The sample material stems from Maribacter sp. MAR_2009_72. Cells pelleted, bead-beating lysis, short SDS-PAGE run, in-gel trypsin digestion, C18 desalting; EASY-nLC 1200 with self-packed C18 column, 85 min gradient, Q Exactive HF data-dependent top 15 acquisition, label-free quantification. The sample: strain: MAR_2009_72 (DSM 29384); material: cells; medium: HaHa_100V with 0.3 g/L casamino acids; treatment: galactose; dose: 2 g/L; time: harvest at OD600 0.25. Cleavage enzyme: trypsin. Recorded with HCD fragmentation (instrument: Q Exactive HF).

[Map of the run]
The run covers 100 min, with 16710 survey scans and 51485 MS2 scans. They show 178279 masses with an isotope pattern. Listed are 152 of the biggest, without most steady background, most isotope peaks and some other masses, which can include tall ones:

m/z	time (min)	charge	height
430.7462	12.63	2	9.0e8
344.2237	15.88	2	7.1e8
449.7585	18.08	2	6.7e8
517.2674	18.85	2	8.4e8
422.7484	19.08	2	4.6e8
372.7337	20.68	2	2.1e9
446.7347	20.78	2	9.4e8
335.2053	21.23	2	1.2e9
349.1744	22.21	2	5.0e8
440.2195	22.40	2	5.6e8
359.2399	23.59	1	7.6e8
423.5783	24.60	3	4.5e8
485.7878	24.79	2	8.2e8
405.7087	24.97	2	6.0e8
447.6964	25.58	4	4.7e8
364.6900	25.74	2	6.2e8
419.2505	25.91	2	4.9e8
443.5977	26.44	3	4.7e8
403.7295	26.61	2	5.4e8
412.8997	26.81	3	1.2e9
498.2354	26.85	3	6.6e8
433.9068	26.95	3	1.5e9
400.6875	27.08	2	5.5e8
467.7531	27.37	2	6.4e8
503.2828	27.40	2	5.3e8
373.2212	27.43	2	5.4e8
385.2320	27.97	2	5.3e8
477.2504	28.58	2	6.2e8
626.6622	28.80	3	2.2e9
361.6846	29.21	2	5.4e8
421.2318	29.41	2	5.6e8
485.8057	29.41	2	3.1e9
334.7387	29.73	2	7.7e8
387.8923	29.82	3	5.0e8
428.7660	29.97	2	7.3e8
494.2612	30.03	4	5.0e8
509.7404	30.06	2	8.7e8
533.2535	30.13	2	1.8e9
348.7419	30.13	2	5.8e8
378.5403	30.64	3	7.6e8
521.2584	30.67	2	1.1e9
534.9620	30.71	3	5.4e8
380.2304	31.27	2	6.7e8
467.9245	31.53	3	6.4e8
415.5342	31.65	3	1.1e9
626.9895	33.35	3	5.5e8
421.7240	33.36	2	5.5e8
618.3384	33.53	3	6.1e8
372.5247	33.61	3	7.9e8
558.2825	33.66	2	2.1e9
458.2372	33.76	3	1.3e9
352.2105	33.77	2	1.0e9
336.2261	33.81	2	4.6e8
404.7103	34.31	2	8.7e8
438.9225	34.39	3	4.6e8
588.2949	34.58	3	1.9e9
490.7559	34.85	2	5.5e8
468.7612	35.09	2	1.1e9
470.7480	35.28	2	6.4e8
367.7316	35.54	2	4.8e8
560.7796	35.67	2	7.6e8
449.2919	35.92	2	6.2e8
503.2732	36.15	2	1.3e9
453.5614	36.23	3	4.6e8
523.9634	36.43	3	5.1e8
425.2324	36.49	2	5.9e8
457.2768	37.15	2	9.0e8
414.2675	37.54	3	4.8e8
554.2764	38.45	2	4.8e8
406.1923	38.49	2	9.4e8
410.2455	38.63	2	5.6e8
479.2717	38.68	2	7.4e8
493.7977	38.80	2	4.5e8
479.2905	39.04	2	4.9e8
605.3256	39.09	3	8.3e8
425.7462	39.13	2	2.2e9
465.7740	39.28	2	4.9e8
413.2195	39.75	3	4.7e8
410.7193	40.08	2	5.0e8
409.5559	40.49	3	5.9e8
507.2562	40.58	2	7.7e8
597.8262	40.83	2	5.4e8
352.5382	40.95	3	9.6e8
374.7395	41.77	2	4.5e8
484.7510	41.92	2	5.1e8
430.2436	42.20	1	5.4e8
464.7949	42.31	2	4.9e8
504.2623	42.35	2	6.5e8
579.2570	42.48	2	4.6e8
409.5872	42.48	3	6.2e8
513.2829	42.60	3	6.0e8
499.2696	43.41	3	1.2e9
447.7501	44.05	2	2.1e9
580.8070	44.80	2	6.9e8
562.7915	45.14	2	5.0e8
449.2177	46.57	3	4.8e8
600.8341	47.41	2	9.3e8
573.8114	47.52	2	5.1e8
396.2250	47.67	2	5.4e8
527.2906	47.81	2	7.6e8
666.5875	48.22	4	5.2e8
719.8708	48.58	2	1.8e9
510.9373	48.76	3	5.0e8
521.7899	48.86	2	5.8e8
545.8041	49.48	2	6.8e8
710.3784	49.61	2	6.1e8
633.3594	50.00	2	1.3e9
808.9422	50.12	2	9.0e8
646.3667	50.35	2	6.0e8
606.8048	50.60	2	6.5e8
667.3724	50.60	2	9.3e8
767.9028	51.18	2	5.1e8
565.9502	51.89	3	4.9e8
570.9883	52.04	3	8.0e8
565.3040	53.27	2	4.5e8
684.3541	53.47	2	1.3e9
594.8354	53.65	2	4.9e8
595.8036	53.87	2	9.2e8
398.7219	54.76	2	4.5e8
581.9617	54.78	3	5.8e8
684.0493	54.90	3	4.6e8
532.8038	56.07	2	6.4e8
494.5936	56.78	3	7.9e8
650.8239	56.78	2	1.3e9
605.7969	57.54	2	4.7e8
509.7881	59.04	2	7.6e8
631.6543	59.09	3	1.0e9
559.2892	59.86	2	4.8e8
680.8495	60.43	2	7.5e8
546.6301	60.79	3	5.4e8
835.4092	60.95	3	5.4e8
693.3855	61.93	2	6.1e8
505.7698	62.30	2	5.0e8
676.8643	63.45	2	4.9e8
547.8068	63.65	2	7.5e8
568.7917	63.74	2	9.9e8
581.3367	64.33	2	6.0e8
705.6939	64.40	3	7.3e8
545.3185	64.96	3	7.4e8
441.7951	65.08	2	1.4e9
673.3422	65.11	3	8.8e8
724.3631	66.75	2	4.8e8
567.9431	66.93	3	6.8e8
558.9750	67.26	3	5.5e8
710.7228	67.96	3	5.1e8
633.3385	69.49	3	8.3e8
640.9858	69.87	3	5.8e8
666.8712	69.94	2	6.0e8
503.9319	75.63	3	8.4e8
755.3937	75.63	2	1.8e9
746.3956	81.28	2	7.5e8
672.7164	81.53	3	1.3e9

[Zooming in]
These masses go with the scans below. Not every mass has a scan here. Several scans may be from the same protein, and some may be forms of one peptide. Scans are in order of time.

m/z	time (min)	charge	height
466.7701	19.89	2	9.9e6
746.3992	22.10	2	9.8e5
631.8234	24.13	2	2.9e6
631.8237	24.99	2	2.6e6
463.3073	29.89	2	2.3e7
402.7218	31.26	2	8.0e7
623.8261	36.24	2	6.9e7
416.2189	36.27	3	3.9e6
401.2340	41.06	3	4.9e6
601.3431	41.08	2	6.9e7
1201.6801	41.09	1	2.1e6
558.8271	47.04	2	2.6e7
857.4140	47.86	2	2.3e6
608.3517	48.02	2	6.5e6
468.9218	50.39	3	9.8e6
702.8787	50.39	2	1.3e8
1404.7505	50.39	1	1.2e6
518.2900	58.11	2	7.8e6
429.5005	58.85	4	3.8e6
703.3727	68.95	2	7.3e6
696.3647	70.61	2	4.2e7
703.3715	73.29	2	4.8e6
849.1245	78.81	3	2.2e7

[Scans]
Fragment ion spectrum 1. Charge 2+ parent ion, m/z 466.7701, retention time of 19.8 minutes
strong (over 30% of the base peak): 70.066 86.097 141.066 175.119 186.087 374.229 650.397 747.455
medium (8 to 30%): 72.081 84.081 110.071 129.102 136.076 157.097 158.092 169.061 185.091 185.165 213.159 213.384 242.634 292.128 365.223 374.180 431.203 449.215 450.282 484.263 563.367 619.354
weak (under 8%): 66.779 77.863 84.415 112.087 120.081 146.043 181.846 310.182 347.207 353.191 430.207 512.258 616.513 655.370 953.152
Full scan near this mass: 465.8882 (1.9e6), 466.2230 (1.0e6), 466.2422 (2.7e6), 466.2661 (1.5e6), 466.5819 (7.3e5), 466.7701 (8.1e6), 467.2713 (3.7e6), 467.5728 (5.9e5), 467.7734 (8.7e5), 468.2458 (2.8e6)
Leading candidate: ANPSLFRK - fair, 75%
Source protein: Glutamate synthase (Ferredoxin) (SAMN05192545_0229, A0ABY0TZM4, Maribacter dokdonensis), if the peptide is right
Peak assignments:
70.066: imm P
84.081: imm K-NH3
86.097: imm L/I
112.087: imm R-NH3
120.081: imm F
129.102: y1-H2O+
157.097: internal PS-CO
158.092: a2+
169.061: b2-NH3+
185.091: internal PS
186.087: b2+
365.223: y6-H2O++
374.229: y6++
450.282: y3+
563.367: y4+
650.397: y5+
747.455: y6+

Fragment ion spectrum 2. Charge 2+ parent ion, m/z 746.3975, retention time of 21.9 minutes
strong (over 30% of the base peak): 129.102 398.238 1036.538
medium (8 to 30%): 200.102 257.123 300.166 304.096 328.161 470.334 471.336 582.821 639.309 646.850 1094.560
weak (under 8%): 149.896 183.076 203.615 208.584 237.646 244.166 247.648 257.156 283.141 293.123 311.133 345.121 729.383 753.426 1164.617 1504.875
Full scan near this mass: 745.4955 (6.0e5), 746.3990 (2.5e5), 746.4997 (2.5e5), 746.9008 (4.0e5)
Leading candidate: AQGAKPGEGGQLPGPK - good, 90%
Source protein: Glutamate synthase (Ferredoxin) (SAMN05192545_0229, A0ABY0TZM4, Maribacter dokdonensis)
Peak assignments:
129.102: y1-H2O+
183.076: b2-NH3+
200.102: b2+
244.166: y2+
257.123: b3+
300.166: a4+
311.133: b4-NH3+
328.161: b4+
398.238: y4+
582.821: y12++
646.850: y14++
753.426: y8+
1036.538: y11+
1094.560: b12+

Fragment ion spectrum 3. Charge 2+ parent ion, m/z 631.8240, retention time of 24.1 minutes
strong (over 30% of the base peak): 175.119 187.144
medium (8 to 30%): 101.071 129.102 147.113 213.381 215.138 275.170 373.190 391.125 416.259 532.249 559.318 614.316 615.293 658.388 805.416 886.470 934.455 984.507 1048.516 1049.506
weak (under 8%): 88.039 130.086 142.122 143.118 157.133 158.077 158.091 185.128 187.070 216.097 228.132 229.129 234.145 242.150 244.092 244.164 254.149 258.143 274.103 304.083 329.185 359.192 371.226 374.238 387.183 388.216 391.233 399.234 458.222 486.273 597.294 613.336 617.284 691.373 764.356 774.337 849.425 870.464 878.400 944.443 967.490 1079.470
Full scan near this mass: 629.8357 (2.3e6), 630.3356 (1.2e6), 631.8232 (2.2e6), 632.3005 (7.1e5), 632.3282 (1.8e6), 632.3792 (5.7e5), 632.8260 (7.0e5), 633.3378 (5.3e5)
Leading candidate: TINEM(+15.99)VGQVQK - firm, 99%
Source protein: Glutamate synthase (Ferredoxin) (SAMN05192545_0229, A0ABY0TZM4, Maribacter dokdonensis)
Peak assignments:
101.071: imm Q
129.102: y1-H2O+
130.086: y1-NH3+
147.113: y1+
187.144: a2+
215.138: b2+
258.143: y2-NH3+
275.170: y2+
329.185: b3+
374.238: y3+
391.125: internal NEM(+15.99)
458.222: b4+
559.318: y5+
658.388: y6+
805.416: y7+
870.464: y8-CH4SO+
934.455: y8+
984.507: y9-CH4SO+
1048.516: y9+

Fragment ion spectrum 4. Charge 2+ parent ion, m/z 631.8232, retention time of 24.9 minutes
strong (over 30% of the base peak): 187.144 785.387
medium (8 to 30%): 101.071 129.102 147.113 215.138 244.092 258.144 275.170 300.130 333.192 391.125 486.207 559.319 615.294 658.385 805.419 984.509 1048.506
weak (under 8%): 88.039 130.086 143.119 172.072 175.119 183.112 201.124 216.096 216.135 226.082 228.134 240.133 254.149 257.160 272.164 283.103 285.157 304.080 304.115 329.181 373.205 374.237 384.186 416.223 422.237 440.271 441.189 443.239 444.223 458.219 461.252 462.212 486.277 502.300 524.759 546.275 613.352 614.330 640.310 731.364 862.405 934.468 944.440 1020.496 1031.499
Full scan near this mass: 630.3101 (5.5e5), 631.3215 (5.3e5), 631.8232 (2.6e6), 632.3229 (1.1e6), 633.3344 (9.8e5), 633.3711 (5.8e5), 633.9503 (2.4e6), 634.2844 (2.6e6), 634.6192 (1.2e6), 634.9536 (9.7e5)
The same precursor as scan 3. Shared peaks include scan 3's y1+, y2+, y3+, y5+, y6+, y7+, y8+ and y9+.
Leading candidate: TINEM(+15.99)VGQVQK - firm, 99%
Source protein: Glutamate synthase (Ferredoxin) (SAMN05192545_0229, A0ABY0TZM4, Maribacter dokdonensis)
Peak assignments:
101.071: imm Q
129.102: y1-H2O+
130.086: y1-NH3+
147.113: y1+
187.144: a2+
215.138: b2+
216.096: internal NE-CO
226.082: internal NE-H2O
228.134: internal IN
244.092: internal NE
257.160: y2-H2O+
258.144: y2-NH3+
275.170: y2+
285.157: internal VGQ
329.181: b3+
374.237: y3+
391.125: internal NEM(+15.99)
458.219: b4+
502.300: y4+
524.759: y9++
559.319: y5+
658.385: y6+
805.419: y7+
934.468: y8+
984.509: y9-CH4SO+
1048.506: y9+

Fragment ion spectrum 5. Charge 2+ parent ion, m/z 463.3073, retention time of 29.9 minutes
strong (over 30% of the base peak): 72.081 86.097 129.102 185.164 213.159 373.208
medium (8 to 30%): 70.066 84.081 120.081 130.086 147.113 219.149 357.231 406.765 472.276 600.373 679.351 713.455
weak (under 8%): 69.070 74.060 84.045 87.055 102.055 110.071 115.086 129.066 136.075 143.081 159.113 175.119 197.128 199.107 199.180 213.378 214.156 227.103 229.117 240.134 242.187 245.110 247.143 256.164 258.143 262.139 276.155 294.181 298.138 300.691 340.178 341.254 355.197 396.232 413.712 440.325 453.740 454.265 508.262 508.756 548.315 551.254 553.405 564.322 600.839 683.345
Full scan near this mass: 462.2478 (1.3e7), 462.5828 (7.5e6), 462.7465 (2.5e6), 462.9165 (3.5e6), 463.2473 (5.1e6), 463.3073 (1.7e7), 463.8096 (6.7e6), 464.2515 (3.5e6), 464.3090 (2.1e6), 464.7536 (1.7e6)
Leading candidate: LVIKVPEK - firm, 99%
Source protein: Glutamate synthase (Ferredoxin) (SAMN05192545_0229, A0ABY0TZM4, Maribacter dokdonensis)
Peak assignments:
70.066: imm P
72.081: imm V
84.045: imm E-H2O
84.081: imm K-NH3
86.097: imm L/I
102.055: imm E
129.102: y1-H2O+
130.086: y1-NH3+
147.113: y1+
185.164: a2+
197.128: internal VP
199.107: internal PE-CO
213.159: b2+
227.103: internal PE
242.187: internal IK
258.143: y2-H2O+
276.155: y2+
300.691: y5++
341.254: internal VIK
355.197: y3-H2O+
357.231: y6++
373.208: y3+
406.765: y7++
440.325: internal VIKV
454.265: y4-H2O+
472.276: y4+
553.405: b5+
600.373: y5+
713.455: y6+

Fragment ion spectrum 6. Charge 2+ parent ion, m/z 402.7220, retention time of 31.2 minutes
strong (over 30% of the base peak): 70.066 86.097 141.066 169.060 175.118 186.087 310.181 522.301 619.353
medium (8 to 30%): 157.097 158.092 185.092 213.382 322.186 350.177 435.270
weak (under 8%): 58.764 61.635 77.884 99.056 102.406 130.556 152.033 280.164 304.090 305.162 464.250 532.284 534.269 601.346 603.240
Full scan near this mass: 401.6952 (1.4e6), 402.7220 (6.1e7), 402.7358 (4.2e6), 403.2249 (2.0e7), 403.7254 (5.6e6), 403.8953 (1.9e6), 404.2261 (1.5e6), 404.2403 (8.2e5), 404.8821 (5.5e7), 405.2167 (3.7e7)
Leading candidate: ANPSLFR - firm, 99%
Source protein: Glutamate synthase (Ferredoxin) (SAMN05192545_0229, A0ABY0TZM4, Maribacter dokdonensis)
Peak assignments:
70.066: imm P
86.097: imm L/I
157.097: internal PS-CO
158.092: a2+
169.060: b2-NH3+
175.118: y1+
185.092: internal PS
186.087: b2+
305.162: y2-NH3+
310.181: y5++
322.186: y2+
435.270: y3+
522.301: y4+
601.346: y5-H2O+
619.353: y5+

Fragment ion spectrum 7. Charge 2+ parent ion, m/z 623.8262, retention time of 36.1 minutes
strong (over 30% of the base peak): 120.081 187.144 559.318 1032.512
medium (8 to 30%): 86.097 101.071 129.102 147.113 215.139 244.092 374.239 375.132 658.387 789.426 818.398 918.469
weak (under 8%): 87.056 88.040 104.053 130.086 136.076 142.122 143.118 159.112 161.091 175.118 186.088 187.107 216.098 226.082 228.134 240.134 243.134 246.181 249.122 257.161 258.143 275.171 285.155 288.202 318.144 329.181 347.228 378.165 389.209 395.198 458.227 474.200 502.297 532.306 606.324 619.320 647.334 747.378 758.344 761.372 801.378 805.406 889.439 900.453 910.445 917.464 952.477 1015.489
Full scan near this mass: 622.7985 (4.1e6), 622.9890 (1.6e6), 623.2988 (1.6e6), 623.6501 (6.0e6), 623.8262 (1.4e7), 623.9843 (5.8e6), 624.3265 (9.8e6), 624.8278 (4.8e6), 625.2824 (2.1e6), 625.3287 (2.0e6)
Against scan 4, the neutral mass is about 15.99 Da lighter. The peaks in common include scan 4's b3+, b4+, y1+, y2+, y3+, y4+, y5+ and y6+. Moved by the same mass: scan 4's y7+ to 789.426, y8+ to 918.469, y9+ to 1032.512.
Leading candidate: TINEMVGQVQK - firm, 99%
Source protein: Glutamate synthase (Ferredoxin) (SAMN05192545_0229, A0ABY0TZM4, Maribacter dokdonensis)
Peak assignments:
86.097: imm L/I
87.056: imm N
101.071: imm Q
104.053: imm M
129.102: y1-H2O+
130.086: y1-NH3+
147.113: y1+
186.088: internal GQ
187.144: a2+
215.139: b2+
216.098: internal NE-CO
226.082: internal NE-H2O
228.134: internal IN
244.092: internal NE
257.161: y2-H2O+
258.143: y2-NH3+
275.171: y2+
285.155: internal VGQ
329.181: b3+
374.239: y3+
375.132: internal NEM
458.227: b4+
474.200: internal NEMV
502.297: y4+
559.318: y5+
658.387: y6+
789.426: y7+
900.453: y8-H2O+
918.469: y8+
1015.489: y9-NH3+
1032.512: y9+
Probably mixed in: VSTKEPYFVGNDNASIK [z=3] - b2+ 187.107, y3+ 347.228, y5+ 532.306, y6+ 647.334, y7+ 761.372, b7+ 805.406, y8+ 818.398, y9+ 917.464, b8+ 952.477

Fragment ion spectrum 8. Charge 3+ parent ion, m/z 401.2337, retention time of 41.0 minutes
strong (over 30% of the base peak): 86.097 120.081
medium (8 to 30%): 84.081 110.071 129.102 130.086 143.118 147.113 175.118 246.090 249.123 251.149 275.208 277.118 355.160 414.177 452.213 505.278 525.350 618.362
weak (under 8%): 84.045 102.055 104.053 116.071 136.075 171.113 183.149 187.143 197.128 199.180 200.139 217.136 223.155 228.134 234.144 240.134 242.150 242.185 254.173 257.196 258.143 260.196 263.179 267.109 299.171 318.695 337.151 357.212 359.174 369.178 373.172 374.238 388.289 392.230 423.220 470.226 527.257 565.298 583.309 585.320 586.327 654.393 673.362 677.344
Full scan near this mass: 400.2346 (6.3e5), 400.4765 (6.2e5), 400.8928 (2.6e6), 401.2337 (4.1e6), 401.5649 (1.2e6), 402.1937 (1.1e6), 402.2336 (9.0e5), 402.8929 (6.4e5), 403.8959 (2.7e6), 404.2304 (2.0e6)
Leading candidate: AVGAIISNEISK - good, 90%
Source protein: Glutamate synthase (Ferredoxin) (SAMN05192545_0229, A0ABY0TZM4, Maribacter dokdonensis)
Peak assignments:
84.045: imm E-H2O
84.081: imm K-NH3
86.097: imm L/I
102.055: imm E
129.102: y1-H2O+
130.086: y1-NH3+
143.118: a2+
147.113: y1+
171.113: b2+
200.139: a3+
228.134: b3+
234.144: y2+
242.150: internal GAI
299.171: b4+
677.344: y6+

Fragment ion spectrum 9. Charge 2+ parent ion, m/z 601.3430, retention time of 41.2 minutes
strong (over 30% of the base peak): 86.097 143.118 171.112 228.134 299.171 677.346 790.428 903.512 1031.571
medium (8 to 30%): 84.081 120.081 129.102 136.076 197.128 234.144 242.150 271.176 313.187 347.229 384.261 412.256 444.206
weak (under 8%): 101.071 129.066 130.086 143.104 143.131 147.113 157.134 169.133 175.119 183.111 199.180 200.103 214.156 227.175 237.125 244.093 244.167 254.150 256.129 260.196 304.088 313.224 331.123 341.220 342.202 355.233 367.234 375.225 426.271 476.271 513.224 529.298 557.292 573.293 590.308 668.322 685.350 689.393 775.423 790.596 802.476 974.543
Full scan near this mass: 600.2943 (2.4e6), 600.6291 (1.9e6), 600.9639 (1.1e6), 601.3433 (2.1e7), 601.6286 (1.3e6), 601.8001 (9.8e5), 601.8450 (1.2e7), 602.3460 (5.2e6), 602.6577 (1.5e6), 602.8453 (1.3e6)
The same neutral mass as scan 8, at another charge and at about the same time. Shared peaks include that scan's b2+, b3+, b4+, y1+, y2+ and y6+.
Leading candidate: AVGAIISNEISK - firm, 99%
Source protein: Glutamate synthase (Ferredoxin) (SAMN05192545_0229, A0ABY0TZM4, Maribacter dokdonensis)
Peak assignments:
84.081: imm K-NH3
86.097: imm L/I
101.071: internal GA-CO
129.066: internal GA
129.102: y1-H2O+
130.086: y1-NH3+
143.118: a2+
147.113: y1+
171.112: b2+
199.180: internal II-CO
227.175: internal II
228.134: b3+
234.144: y2+
242.150: internal GAI
244.093: internal NE
271.176: a4+
299.171: b4+
331.123: internal SNE
341.220: internal VGAI
347.229: y3+
355.233: internal GAII
384.261: a5+
412.256: b5+
444.206: internal ISNE
476.271: y4+
590.308: y5+
677.346: y6+
790.428: y7+
903.512: y8+
974.543: y9+
1031.571: y10+

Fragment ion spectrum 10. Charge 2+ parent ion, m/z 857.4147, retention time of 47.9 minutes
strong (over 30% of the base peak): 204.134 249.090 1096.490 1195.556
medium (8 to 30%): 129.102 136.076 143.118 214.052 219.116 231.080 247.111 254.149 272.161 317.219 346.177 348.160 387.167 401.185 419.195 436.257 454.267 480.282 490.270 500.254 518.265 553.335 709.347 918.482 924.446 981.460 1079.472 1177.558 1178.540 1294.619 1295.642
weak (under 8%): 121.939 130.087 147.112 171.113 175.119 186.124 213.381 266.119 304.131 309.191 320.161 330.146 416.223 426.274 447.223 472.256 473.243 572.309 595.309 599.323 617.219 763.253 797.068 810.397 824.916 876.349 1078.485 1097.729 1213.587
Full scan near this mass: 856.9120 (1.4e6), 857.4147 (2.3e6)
Leading candidate: GLTM(+15.99)VVN(+0.98)GNTNDYLGK with an M+1 precursor - good, 90%
Source protein: Glutamate synthase (Ferredoxin) (SAMN05192545_0229, A0ABY0TZM4, Maribacter dokdonensis)
Peak assignments:
129.102: y1-H2O+
130.087: y1-NH3+
136.076: imm Y
143.118: a2+
147.112: y1+
171.113: b2+
186.124: y2-H2O+
204.134: y2+
219.116: internal M(+15.99)V-CO
231.080: internal TM(+15.99)-H2O
247.111: internal M(+15.99)V
249.090: internal TM(+15.99)
254.149: b3-H2O+
272.161: b3+
317.219: y3+
330.146: internal TM(+15.99)V-H2O
346.177: internal M(+15.99)VV
348.160: internal TM(+15.99)V
401.185: b4-H2O+
419.195: b4+
454.267: b5-CH4SO+
480.282: y4+
490.270: a5+
500.254: b5-H2O+
518.265: b5+
553.335: b6-CH4SO+
595.309: y5+
599.323: b6-H2O+
709.347: y6+
810.397: y7+
824.916: prec-CH4SO++
924.446: y8+
981.460: y9+
1078.485: y10-H2O+
1079.472: y10-NH3+
1096.490: y10+
1177.558: y11-H2O+
1178.540: y11-NH3+
1195.556: y11+
1294.619: y12+

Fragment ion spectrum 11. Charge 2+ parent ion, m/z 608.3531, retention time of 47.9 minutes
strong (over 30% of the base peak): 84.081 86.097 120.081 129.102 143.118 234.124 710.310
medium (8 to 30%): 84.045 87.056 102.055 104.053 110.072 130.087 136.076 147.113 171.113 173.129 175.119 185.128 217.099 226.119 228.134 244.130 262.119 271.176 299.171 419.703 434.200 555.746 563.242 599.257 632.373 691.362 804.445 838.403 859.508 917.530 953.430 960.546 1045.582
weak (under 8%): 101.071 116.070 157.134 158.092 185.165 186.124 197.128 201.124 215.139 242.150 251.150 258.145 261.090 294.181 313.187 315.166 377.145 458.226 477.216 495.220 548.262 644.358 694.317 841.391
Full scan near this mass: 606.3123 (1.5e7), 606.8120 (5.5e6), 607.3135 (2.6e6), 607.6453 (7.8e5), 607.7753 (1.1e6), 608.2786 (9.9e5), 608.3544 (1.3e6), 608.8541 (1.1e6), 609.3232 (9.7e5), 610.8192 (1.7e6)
Against scan 8, this peptide measures about 14.01 Da heavier. Recurring here: that scan's b2+, b3+, b4+ and y1+. Moved by the same mass: scan 8's y6+ to 691.362.
Leading candidate: AVGAIISNE(+14.02)ISK - good, 85%
Source protein: Glutamate synthase (Ferredoxin) (SAMN05192545_0229, A0ABY0TZM4, Maribacter dokdonensis)
Peak assignments:
84.081: imm K-NH3
86.097: imm L/I
87.056: imm N
129.102: y1-H2O+
130.087: y1-NH3+
143.118: a2+
147.113: y1+
171.113: b2+
228.134: b3+
242.150: internal GAI
271.176: a4+
299.171: b4+
315.166: internal ISN
458.226: internal ISNE(+14.02)
691.362: y6+
804.445: y7+
917.530: y8+
1045.582: y10+

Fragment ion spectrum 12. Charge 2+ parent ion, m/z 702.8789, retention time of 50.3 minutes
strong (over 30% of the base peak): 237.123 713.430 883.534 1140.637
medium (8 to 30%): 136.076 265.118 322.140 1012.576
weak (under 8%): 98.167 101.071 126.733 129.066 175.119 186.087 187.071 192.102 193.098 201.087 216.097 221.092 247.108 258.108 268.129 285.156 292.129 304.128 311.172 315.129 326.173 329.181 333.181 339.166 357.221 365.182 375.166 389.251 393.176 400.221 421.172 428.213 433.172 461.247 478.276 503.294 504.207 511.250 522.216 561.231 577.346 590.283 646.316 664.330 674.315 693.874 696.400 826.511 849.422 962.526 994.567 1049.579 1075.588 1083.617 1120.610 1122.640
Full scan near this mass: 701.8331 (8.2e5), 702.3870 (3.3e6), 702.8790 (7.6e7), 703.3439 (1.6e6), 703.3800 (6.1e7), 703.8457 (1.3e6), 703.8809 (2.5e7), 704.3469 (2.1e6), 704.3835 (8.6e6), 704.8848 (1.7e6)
Leading candidate: TYGAEGLPINTLR - firm, 99%
Source protein: Glutamate synthase (Ferredoxin) (SAMN05192545_0229, A0ABY0TZM4, Maribacter dokdonensis)
Peak assignments:
101.071: internal GA-CO
129.066: internal GA
136.076: imm Y
175.119: y1+
187.071: internal EG
193.098: internal YG-CO
201.087: internal AE
216.097: internal NT
221.092: internal YG
237.123: a2+
247.108: b2-H2O+
258.108: internal GAE
265.118: b2+
292.129: internal YGA
304.128: b3-H2O+
311.172: internal INT-H2O
315.129: internal GAEG
322.140: b3+
329.181: internal INT
357.221: y6++
365.182: a4+
375.166: b4-H2O+
389.251: y3+
393.176: b4+
421.172: internal YGAE
503.294: y4+
504.207: b5-H2O+
522.216: b5+
561.231: b6-H2O+
674.315: b7-H2O+
693.874: prec-H2O++
696.400: y6-NH3+
713.430: y6+
826.511: y7+
883.534: y8+
994.567: y9-H2O+
1012.576: y9+
1083.617: y10+
1140.637: y11+
Probably mixed in: QGVASSGQIVFGVR [z=2] - b2+ 186.087, b3+ 285.156, y4+ 478.276, y5+ 577.346, y10+ 1049.579, y11+ 1120.610

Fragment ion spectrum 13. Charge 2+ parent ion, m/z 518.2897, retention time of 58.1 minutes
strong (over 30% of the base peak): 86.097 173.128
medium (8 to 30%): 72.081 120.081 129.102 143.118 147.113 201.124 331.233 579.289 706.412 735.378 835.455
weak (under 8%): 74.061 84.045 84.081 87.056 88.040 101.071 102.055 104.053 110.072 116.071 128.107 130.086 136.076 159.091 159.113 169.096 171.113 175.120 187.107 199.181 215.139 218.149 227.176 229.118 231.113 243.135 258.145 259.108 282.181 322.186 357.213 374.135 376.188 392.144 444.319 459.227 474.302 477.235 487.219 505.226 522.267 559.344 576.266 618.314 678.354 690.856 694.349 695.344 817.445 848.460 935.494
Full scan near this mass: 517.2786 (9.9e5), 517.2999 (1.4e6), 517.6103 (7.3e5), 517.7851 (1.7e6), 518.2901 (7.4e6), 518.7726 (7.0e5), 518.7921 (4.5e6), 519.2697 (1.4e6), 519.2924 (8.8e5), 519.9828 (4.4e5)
Leading candidate: SIEFDIIAK - firm, 99%
Source protein: Glutamate synthase (Ferredoxin) (SAMN05192545_0229, A0ABY0TZM4, Maribacter dokdonensis)
Peak assignments:
84.045: imm E-H2O
84.081: imm K-NH3
86.097: imm L/I
88.040: imm D
102.055: imm E
120.081: imm F
129.102: y1-H2O+
130.086: y1-NH3+
147.113: y1+
173.128: a2+
199.181: internal II-CO
201.124: b2+
215.139: internal IE-CO
218.149: y2+
227.176: internal II
229.118: internal DI
243.135: internal IE
331.233: y3+
374.135: internal EFD-H2O
376.188: internal FDI
392.144: internal EFD
444.319: y4+
459.227: b4-H2O+
477.235: b4+
505.226: internal IEFD
559.344: y5+
706.412: y6+
817.445: y7-H2O+
835.455: y7+
Probably mixed in: VSIGVGAEFR [z=2] - y1+ 175.120, b2+ 187.107, y2+ 322.186, b4+ 357.213, y4+ 522.267, y5+ 579.289, y6+ 678.354, y7+ 735.378, y8+ 848.460, y9+ 935.494

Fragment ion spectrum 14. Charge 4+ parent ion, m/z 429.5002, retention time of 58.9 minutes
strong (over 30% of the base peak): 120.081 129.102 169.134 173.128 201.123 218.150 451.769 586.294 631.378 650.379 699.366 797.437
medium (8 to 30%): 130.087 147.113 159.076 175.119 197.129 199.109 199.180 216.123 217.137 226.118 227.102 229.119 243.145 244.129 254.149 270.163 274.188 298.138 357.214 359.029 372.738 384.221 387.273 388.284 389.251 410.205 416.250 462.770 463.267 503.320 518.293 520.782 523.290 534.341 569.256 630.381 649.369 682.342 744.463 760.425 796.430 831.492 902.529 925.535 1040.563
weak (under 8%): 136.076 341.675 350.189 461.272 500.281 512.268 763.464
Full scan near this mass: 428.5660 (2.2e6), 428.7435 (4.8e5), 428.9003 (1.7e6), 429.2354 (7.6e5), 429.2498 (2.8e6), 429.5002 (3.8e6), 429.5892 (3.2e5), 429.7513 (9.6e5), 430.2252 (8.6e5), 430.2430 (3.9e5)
Leading candidate: IKDINDIASLLENKK with an M+1 precursor - firm, 98%
Peak assignments:
129.102: y1-H2O+
130.087: y1-NH3+
147.113: y1+
341.675: b6-NH3++
350.189: b6++
357.214: b3+
372.738: y6++
389.251: y3+
416.250: y7++
451.769: y8++
500.281: y4-H2O+
518.293: y4+
523.290: b14+++
631.378: y5+
682.342: b6-NH3+
699.366: b6+
744.463: y6+
831.492: y7+
902.529: y8+

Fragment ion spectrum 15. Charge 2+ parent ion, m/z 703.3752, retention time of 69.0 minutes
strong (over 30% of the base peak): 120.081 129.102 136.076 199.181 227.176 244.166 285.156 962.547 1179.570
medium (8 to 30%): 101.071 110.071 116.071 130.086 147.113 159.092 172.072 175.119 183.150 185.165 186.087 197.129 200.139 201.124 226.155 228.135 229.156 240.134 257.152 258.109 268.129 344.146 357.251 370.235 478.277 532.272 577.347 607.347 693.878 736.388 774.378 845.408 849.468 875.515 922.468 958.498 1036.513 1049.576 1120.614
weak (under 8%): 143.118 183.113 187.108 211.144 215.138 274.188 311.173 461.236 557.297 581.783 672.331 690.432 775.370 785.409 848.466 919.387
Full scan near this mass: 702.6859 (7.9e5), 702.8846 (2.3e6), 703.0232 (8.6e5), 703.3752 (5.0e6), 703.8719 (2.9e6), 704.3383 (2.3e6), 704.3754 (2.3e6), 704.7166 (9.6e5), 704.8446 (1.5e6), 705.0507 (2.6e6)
Leading candidate: ILE(+14.02)NWESYLPK - good, 90%
Source protein: Glutamate synthase (Ferredoxin) (SAMN05192545_0229, A0ABY0TZM4, Maribacter dokdonensis)
Peak assignments:
129.102: y1-H2O+
130.086: y1-NH3+
136.076: imm Y
147.113: y1+
159.092: imm W
183.150: internal LP-CO
199.181: a2+
211.144: internal LP
226.155: y2-H2O+
227.176: b2+
229.156: internal LE(+14.02)-CO
244.166: y2+
257.152: internal LE(+14.02)
258.109: internal E(+14.02)N
357.251: y3+
370.235: b3+
607.347: y5+
736.388: y6+
922.468: y7+
1036.513: y8+
1179.570: y9+

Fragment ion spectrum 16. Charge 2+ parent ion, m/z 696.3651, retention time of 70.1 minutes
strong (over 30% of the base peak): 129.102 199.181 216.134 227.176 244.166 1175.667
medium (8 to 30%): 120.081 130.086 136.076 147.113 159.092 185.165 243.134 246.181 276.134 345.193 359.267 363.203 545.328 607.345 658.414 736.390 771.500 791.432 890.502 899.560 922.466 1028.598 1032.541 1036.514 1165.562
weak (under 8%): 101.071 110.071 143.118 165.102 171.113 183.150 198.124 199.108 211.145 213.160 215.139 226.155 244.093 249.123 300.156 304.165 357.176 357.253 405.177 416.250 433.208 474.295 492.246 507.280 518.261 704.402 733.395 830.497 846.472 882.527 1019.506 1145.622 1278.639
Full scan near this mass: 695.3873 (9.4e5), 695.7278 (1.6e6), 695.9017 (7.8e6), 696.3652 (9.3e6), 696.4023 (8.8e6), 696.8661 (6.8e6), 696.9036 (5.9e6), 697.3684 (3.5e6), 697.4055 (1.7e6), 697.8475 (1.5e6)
Against scan 15, this peptide measures about 14.02 Da lighter. The peaks in common include that scan's b2+, y1+, y2+, y3+, y5+, y6+, y7+ and y8+. Moved by the same mass: that scan's y9+ to 1165.562.
Leading candidate: ILENWESYLPK - firm, 99%
Source protein: Glutamate synthase (Ferredoxin) (SAMN05192545_0229, A0ABY0TZM4, Maribacter dokdonensis)
Peak assignments:
129.102: y1-H2O+
130.086: y1-NH3+
136.076: imm Y
147.113: y1+
159.092: imm W
199.181: a2+
226.155: y2-H2O+
227.176: b2+
244.166: y2+
357.176: internal LEN
357.253: y3+
607.345: y5+
736.390: y6+
922.466: y7+
1036.514: y8+
1165.562: y9+
1278.639: y10+

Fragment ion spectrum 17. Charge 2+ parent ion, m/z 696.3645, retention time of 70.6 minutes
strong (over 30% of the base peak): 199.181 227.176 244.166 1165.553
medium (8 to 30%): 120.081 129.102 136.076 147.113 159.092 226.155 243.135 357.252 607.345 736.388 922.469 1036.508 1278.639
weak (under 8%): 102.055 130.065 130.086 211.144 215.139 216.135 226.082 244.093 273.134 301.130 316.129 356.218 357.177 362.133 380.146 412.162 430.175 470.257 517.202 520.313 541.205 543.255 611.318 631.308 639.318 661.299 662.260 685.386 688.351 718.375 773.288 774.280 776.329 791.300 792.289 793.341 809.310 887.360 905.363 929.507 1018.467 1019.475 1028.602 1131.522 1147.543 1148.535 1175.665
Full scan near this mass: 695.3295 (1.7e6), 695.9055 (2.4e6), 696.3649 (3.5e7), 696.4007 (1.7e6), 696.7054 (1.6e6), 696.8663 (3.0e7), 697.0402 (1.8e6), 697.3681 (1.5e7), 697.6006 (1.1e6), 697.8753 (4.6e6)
The same precursor as scan 16. The peaks in common include scan 16's y2+, y3+, y5+, y6+, y7+, y8+, y9+ and y10+.
Leading candidate: ILENWESYLPK - firm, 99%
Source protein: Glutamate synthase (Ferredoxin) (SAMN05192545_0229, A0ABY0TZM4, Maribacter dokdonensis)
Peak assignments:
102.055: imm E
129.102: y1-H2O+
130.086: y1-NH3+
136.076: imm Y
147.113: y1+
159.092: imm W
199.181: a2+
211.144: internal LP
215.139: internal LE-CO
226.082: internal EN-H2O
226.155: y2-H2O+
227.176: b2+
243.135: internal LE
244.093: internal EN
244.166: y2+
273.134: internal NW-CO
301.130: internal NW
316.129: internal WE
356.218: b3+
357.177: internal LEN
357.252: y3+
362.133: internal ESY-H2O
380.146: internal ESY
412.162: internal ENW-H2O
430.175: internal ENW
470.257: b4+
517.202: internal NWES
520.313: y4+
543.255: internal LENW
607.345: y5+
631.308: y10-NH3++
639.318: b5-NH3+
718.375: y6-H2O+
736.388: y6+
922.469: y7+
1019.475: y8-NH3+
1036.508: y8+
1147.543: y9-H2O+
1148.535: y9-NH3+
1165.553: y9+
1278.639: y10+

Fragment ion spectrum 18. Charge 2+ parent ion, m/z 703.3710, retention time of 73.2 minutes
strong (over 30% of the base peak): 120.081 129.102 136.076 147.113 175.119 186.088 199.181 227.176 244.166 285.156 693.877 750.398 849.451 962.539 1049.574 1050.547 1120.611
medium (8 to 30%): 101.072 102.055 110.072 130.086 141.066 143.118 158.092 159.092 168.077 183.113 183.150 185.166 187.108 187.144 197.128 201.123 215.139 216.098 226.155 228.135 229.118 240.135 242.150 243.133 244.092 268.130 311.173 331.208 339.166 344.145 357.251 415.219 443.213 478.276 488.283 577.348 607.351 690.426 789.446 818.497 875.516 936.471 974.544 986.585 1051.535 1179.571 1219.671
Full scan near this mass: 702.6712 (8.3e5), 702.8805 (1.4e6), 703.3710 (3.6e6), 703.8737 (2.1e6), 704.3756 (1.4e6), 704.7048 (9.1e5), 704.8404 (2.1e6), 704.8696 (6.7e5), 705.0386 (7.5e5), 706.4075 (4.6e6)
The same precursor as scan 15, but 4 min later. A modification may sit on another residue here, which would move the fragments between the two sites. Recurring here: that scan's b2+, y1+, y2+, y3+, y5+ and y9+.
Leading candidate: ILENWE(+14.02)SYLPK - good, 90%
Source protein: Glutamate synthase (Ferredoxin) (SAMN05192545_0229, A0ABY0TZM4, Maribacter dokdonensis)
Peak assignments:
102.055: imm E
129.102: y1-H2O+
130.086: y1-NH3+
136.076: imm Y
147.113: y1+
159.092: imm W
199.181: a2+
226.155: y2-H2O+
227.176: b2+
244.166: y2+
357.251: y3+
607.351: y5+
750.398: y6+
936.471: y7+
1179.571: y9+

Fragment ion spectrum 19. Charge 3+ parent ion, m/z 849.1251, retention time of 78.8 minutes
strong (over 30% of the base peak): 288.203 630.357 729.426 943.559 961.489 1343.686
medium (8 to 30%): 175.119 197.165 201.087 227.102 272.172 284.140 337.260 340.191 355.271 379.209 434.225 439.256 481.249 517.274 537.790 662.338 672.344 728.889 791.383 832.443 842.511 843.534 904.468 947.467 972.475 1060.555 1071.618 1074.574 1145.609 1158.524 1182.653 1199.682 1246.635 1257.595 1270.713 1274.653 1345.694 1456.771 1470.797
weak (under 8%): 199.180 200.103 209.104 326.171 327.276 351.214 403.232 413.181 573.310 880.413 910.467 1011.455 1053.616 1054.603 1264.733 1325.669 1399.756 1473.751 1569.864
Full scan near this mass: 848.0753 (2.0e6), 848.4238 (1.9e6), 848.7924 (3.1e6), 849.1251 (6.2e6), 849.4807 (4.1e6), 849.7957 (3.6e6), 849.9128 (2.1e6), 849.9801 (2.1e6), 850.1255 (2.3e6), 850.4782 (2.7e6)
Leading candidate: HAGLPWELGIAEAQQTLVLNDLR with an M+1 precursor - firm, 99%
Source protein: Glutamate synthase (Ferredoxin) (SAMN05192545_0229, A0ABY0TZM4, Maribacter dokdonensis)
Peak assignments:
175.119: y1+
200.103: internal AQ
201.087: internal AE
209.104: b2+
284.140: internal PW
288.203: y2+
351.214: a4+
379.209: b4+
403.232: y3+
413.181: internal PWE
481.249: b9++
517.274: y4+
537.790: b10++
573.310: b11++
630.357: y5+
662.338: b6+
729.426: y6+
791.383: b7+
842.511: y7+
904.468: b8+
943.559: y8+
961.489: b9+
1053.616: y9-H2O+
1071.618: y9+
1074.574: b10+
1145.609: b11+
1182.653: y10-NH3+
1199.682: y10+
1270.713: y11+
1274.653: b12+
1345.694: b13+
1399.756: y12+
1470.797: y13+
1473.751: b14+

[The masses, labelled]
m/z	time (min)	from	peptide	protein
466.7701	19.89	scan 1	ANPSLFRK (uncertain)	Glutamate synthase (Ferredoxin) (A0ABY0TZM4), if the peptide is right
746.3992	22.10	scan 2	AQGAKPGEGGQLPGPK	Glutamate synthase (Ferredoxin) (A0ABY0TZM4)
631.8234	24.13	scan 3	TINEM(+15.99)VGQVQK	Glutamate synthase (Ferredoxin) (A0ABY0TZM4)
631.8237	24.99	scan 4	TINEM(+15.99)VGQVQK	Glutamate synthase (Ferredoxin) (A0ABY0TZM4)
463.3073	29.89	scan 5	LVIKVPEK	Glutamate synthase (Ferredoxin) (A0ABY0TZM4)
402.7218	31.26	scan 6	ANPSLFR	Glutamate synthase (Ferredoxin) (A0ABY0TZM4)
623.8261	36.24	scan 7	TINEMVGQVQK	Glutamate synthase (Ferredoxin) (A0ABY0TZM4)
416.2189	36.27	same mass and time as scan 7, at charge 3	TINEMVGQVQK	Glutamate synthase (Ferredoxin) (A0ABY0TZM4)
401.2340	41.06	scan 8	AVGAIISNEISK	Glutamate synthase (Ferredoxin) (A0ABY0TZM4)
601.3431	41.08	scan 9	AVGAIISNEISK	Glutamate synthase (Ferredoxin) (A0ABY0TZM4)
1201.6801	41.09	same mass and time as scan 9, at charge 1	AVGAIISNEISK	Glutamate synthase (Ferredoxin) (A0ABY0TZM4)
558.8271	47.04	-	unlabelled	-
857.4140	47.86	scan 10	GLTM(+15.99)VVN(+0.98)GNTNDYLGK with an M+1 precursor	Glutamate synthase (Ferredoxin) (A0ABY0TZM4)
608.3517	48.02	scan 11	AVGAIISNE(+14.02)ISK	Glutamate synthase (Ferredoxin) (A0ABY0TZM4)
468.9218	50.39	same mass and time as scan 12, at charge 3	TYGAEGLPINTLR	Glutamate synthase (Ferredoxin) (A0ABY0TZM4)
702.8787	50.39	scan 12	TYGAEGLPINTLR	Glutamate synthase (Ferredoxin) (A0ABY0TZM4)
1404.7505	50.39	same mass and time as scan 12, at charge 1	TYGAEGLPINTLR	Glutamate synthase (Ferredoxin) (A0ABY0TZM4)
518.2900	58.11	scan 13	SIEFDIIAK	Glutamate synthase (Ferredoxin) (A0ABY0TZM4)
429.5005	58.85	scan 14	IKDINDIASLLENKK with an M+1 precursor	-
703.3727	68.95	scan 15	ILE(+14.02)NWESYLPK	Glutamate synthase (Ferredoxin) (A0ABY0TZM4)
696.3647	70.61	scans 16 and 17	ILENWESYLPK	Glutamate synthase (Ferredoxin) (A0ABY0TZM4)
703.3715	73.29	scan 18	ILENWE(+14.02)SYLPK	Glutamate synthase (Ferredoxin) (A0ABY0TZM4)
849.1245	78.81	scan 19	HAGLPWELGIAEAQQTLVLNDLR with an M+1 precursor	Glutamate synthase (Ferredoxin) (A0ABY0TZM4)

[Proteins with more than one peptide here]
- Scans 2, 3, 4, 5, 6, 7, 8, 9, 10, 11, 12, 13, 15, 16, 17, 18 and 19: 10 peptides of Glutamate synthase (Ferredoxin) (SAMN05192545_0229, A0ABY0TZM4, Maribacter dokdonensis). These scans cover residues 956-971, 1063-1085, 1180-1190, 1235-1250, 1266-1290, 1308-1323, 1330-1337 and 1468-1478 of its 1502 residues. Scan 1 may belong here too.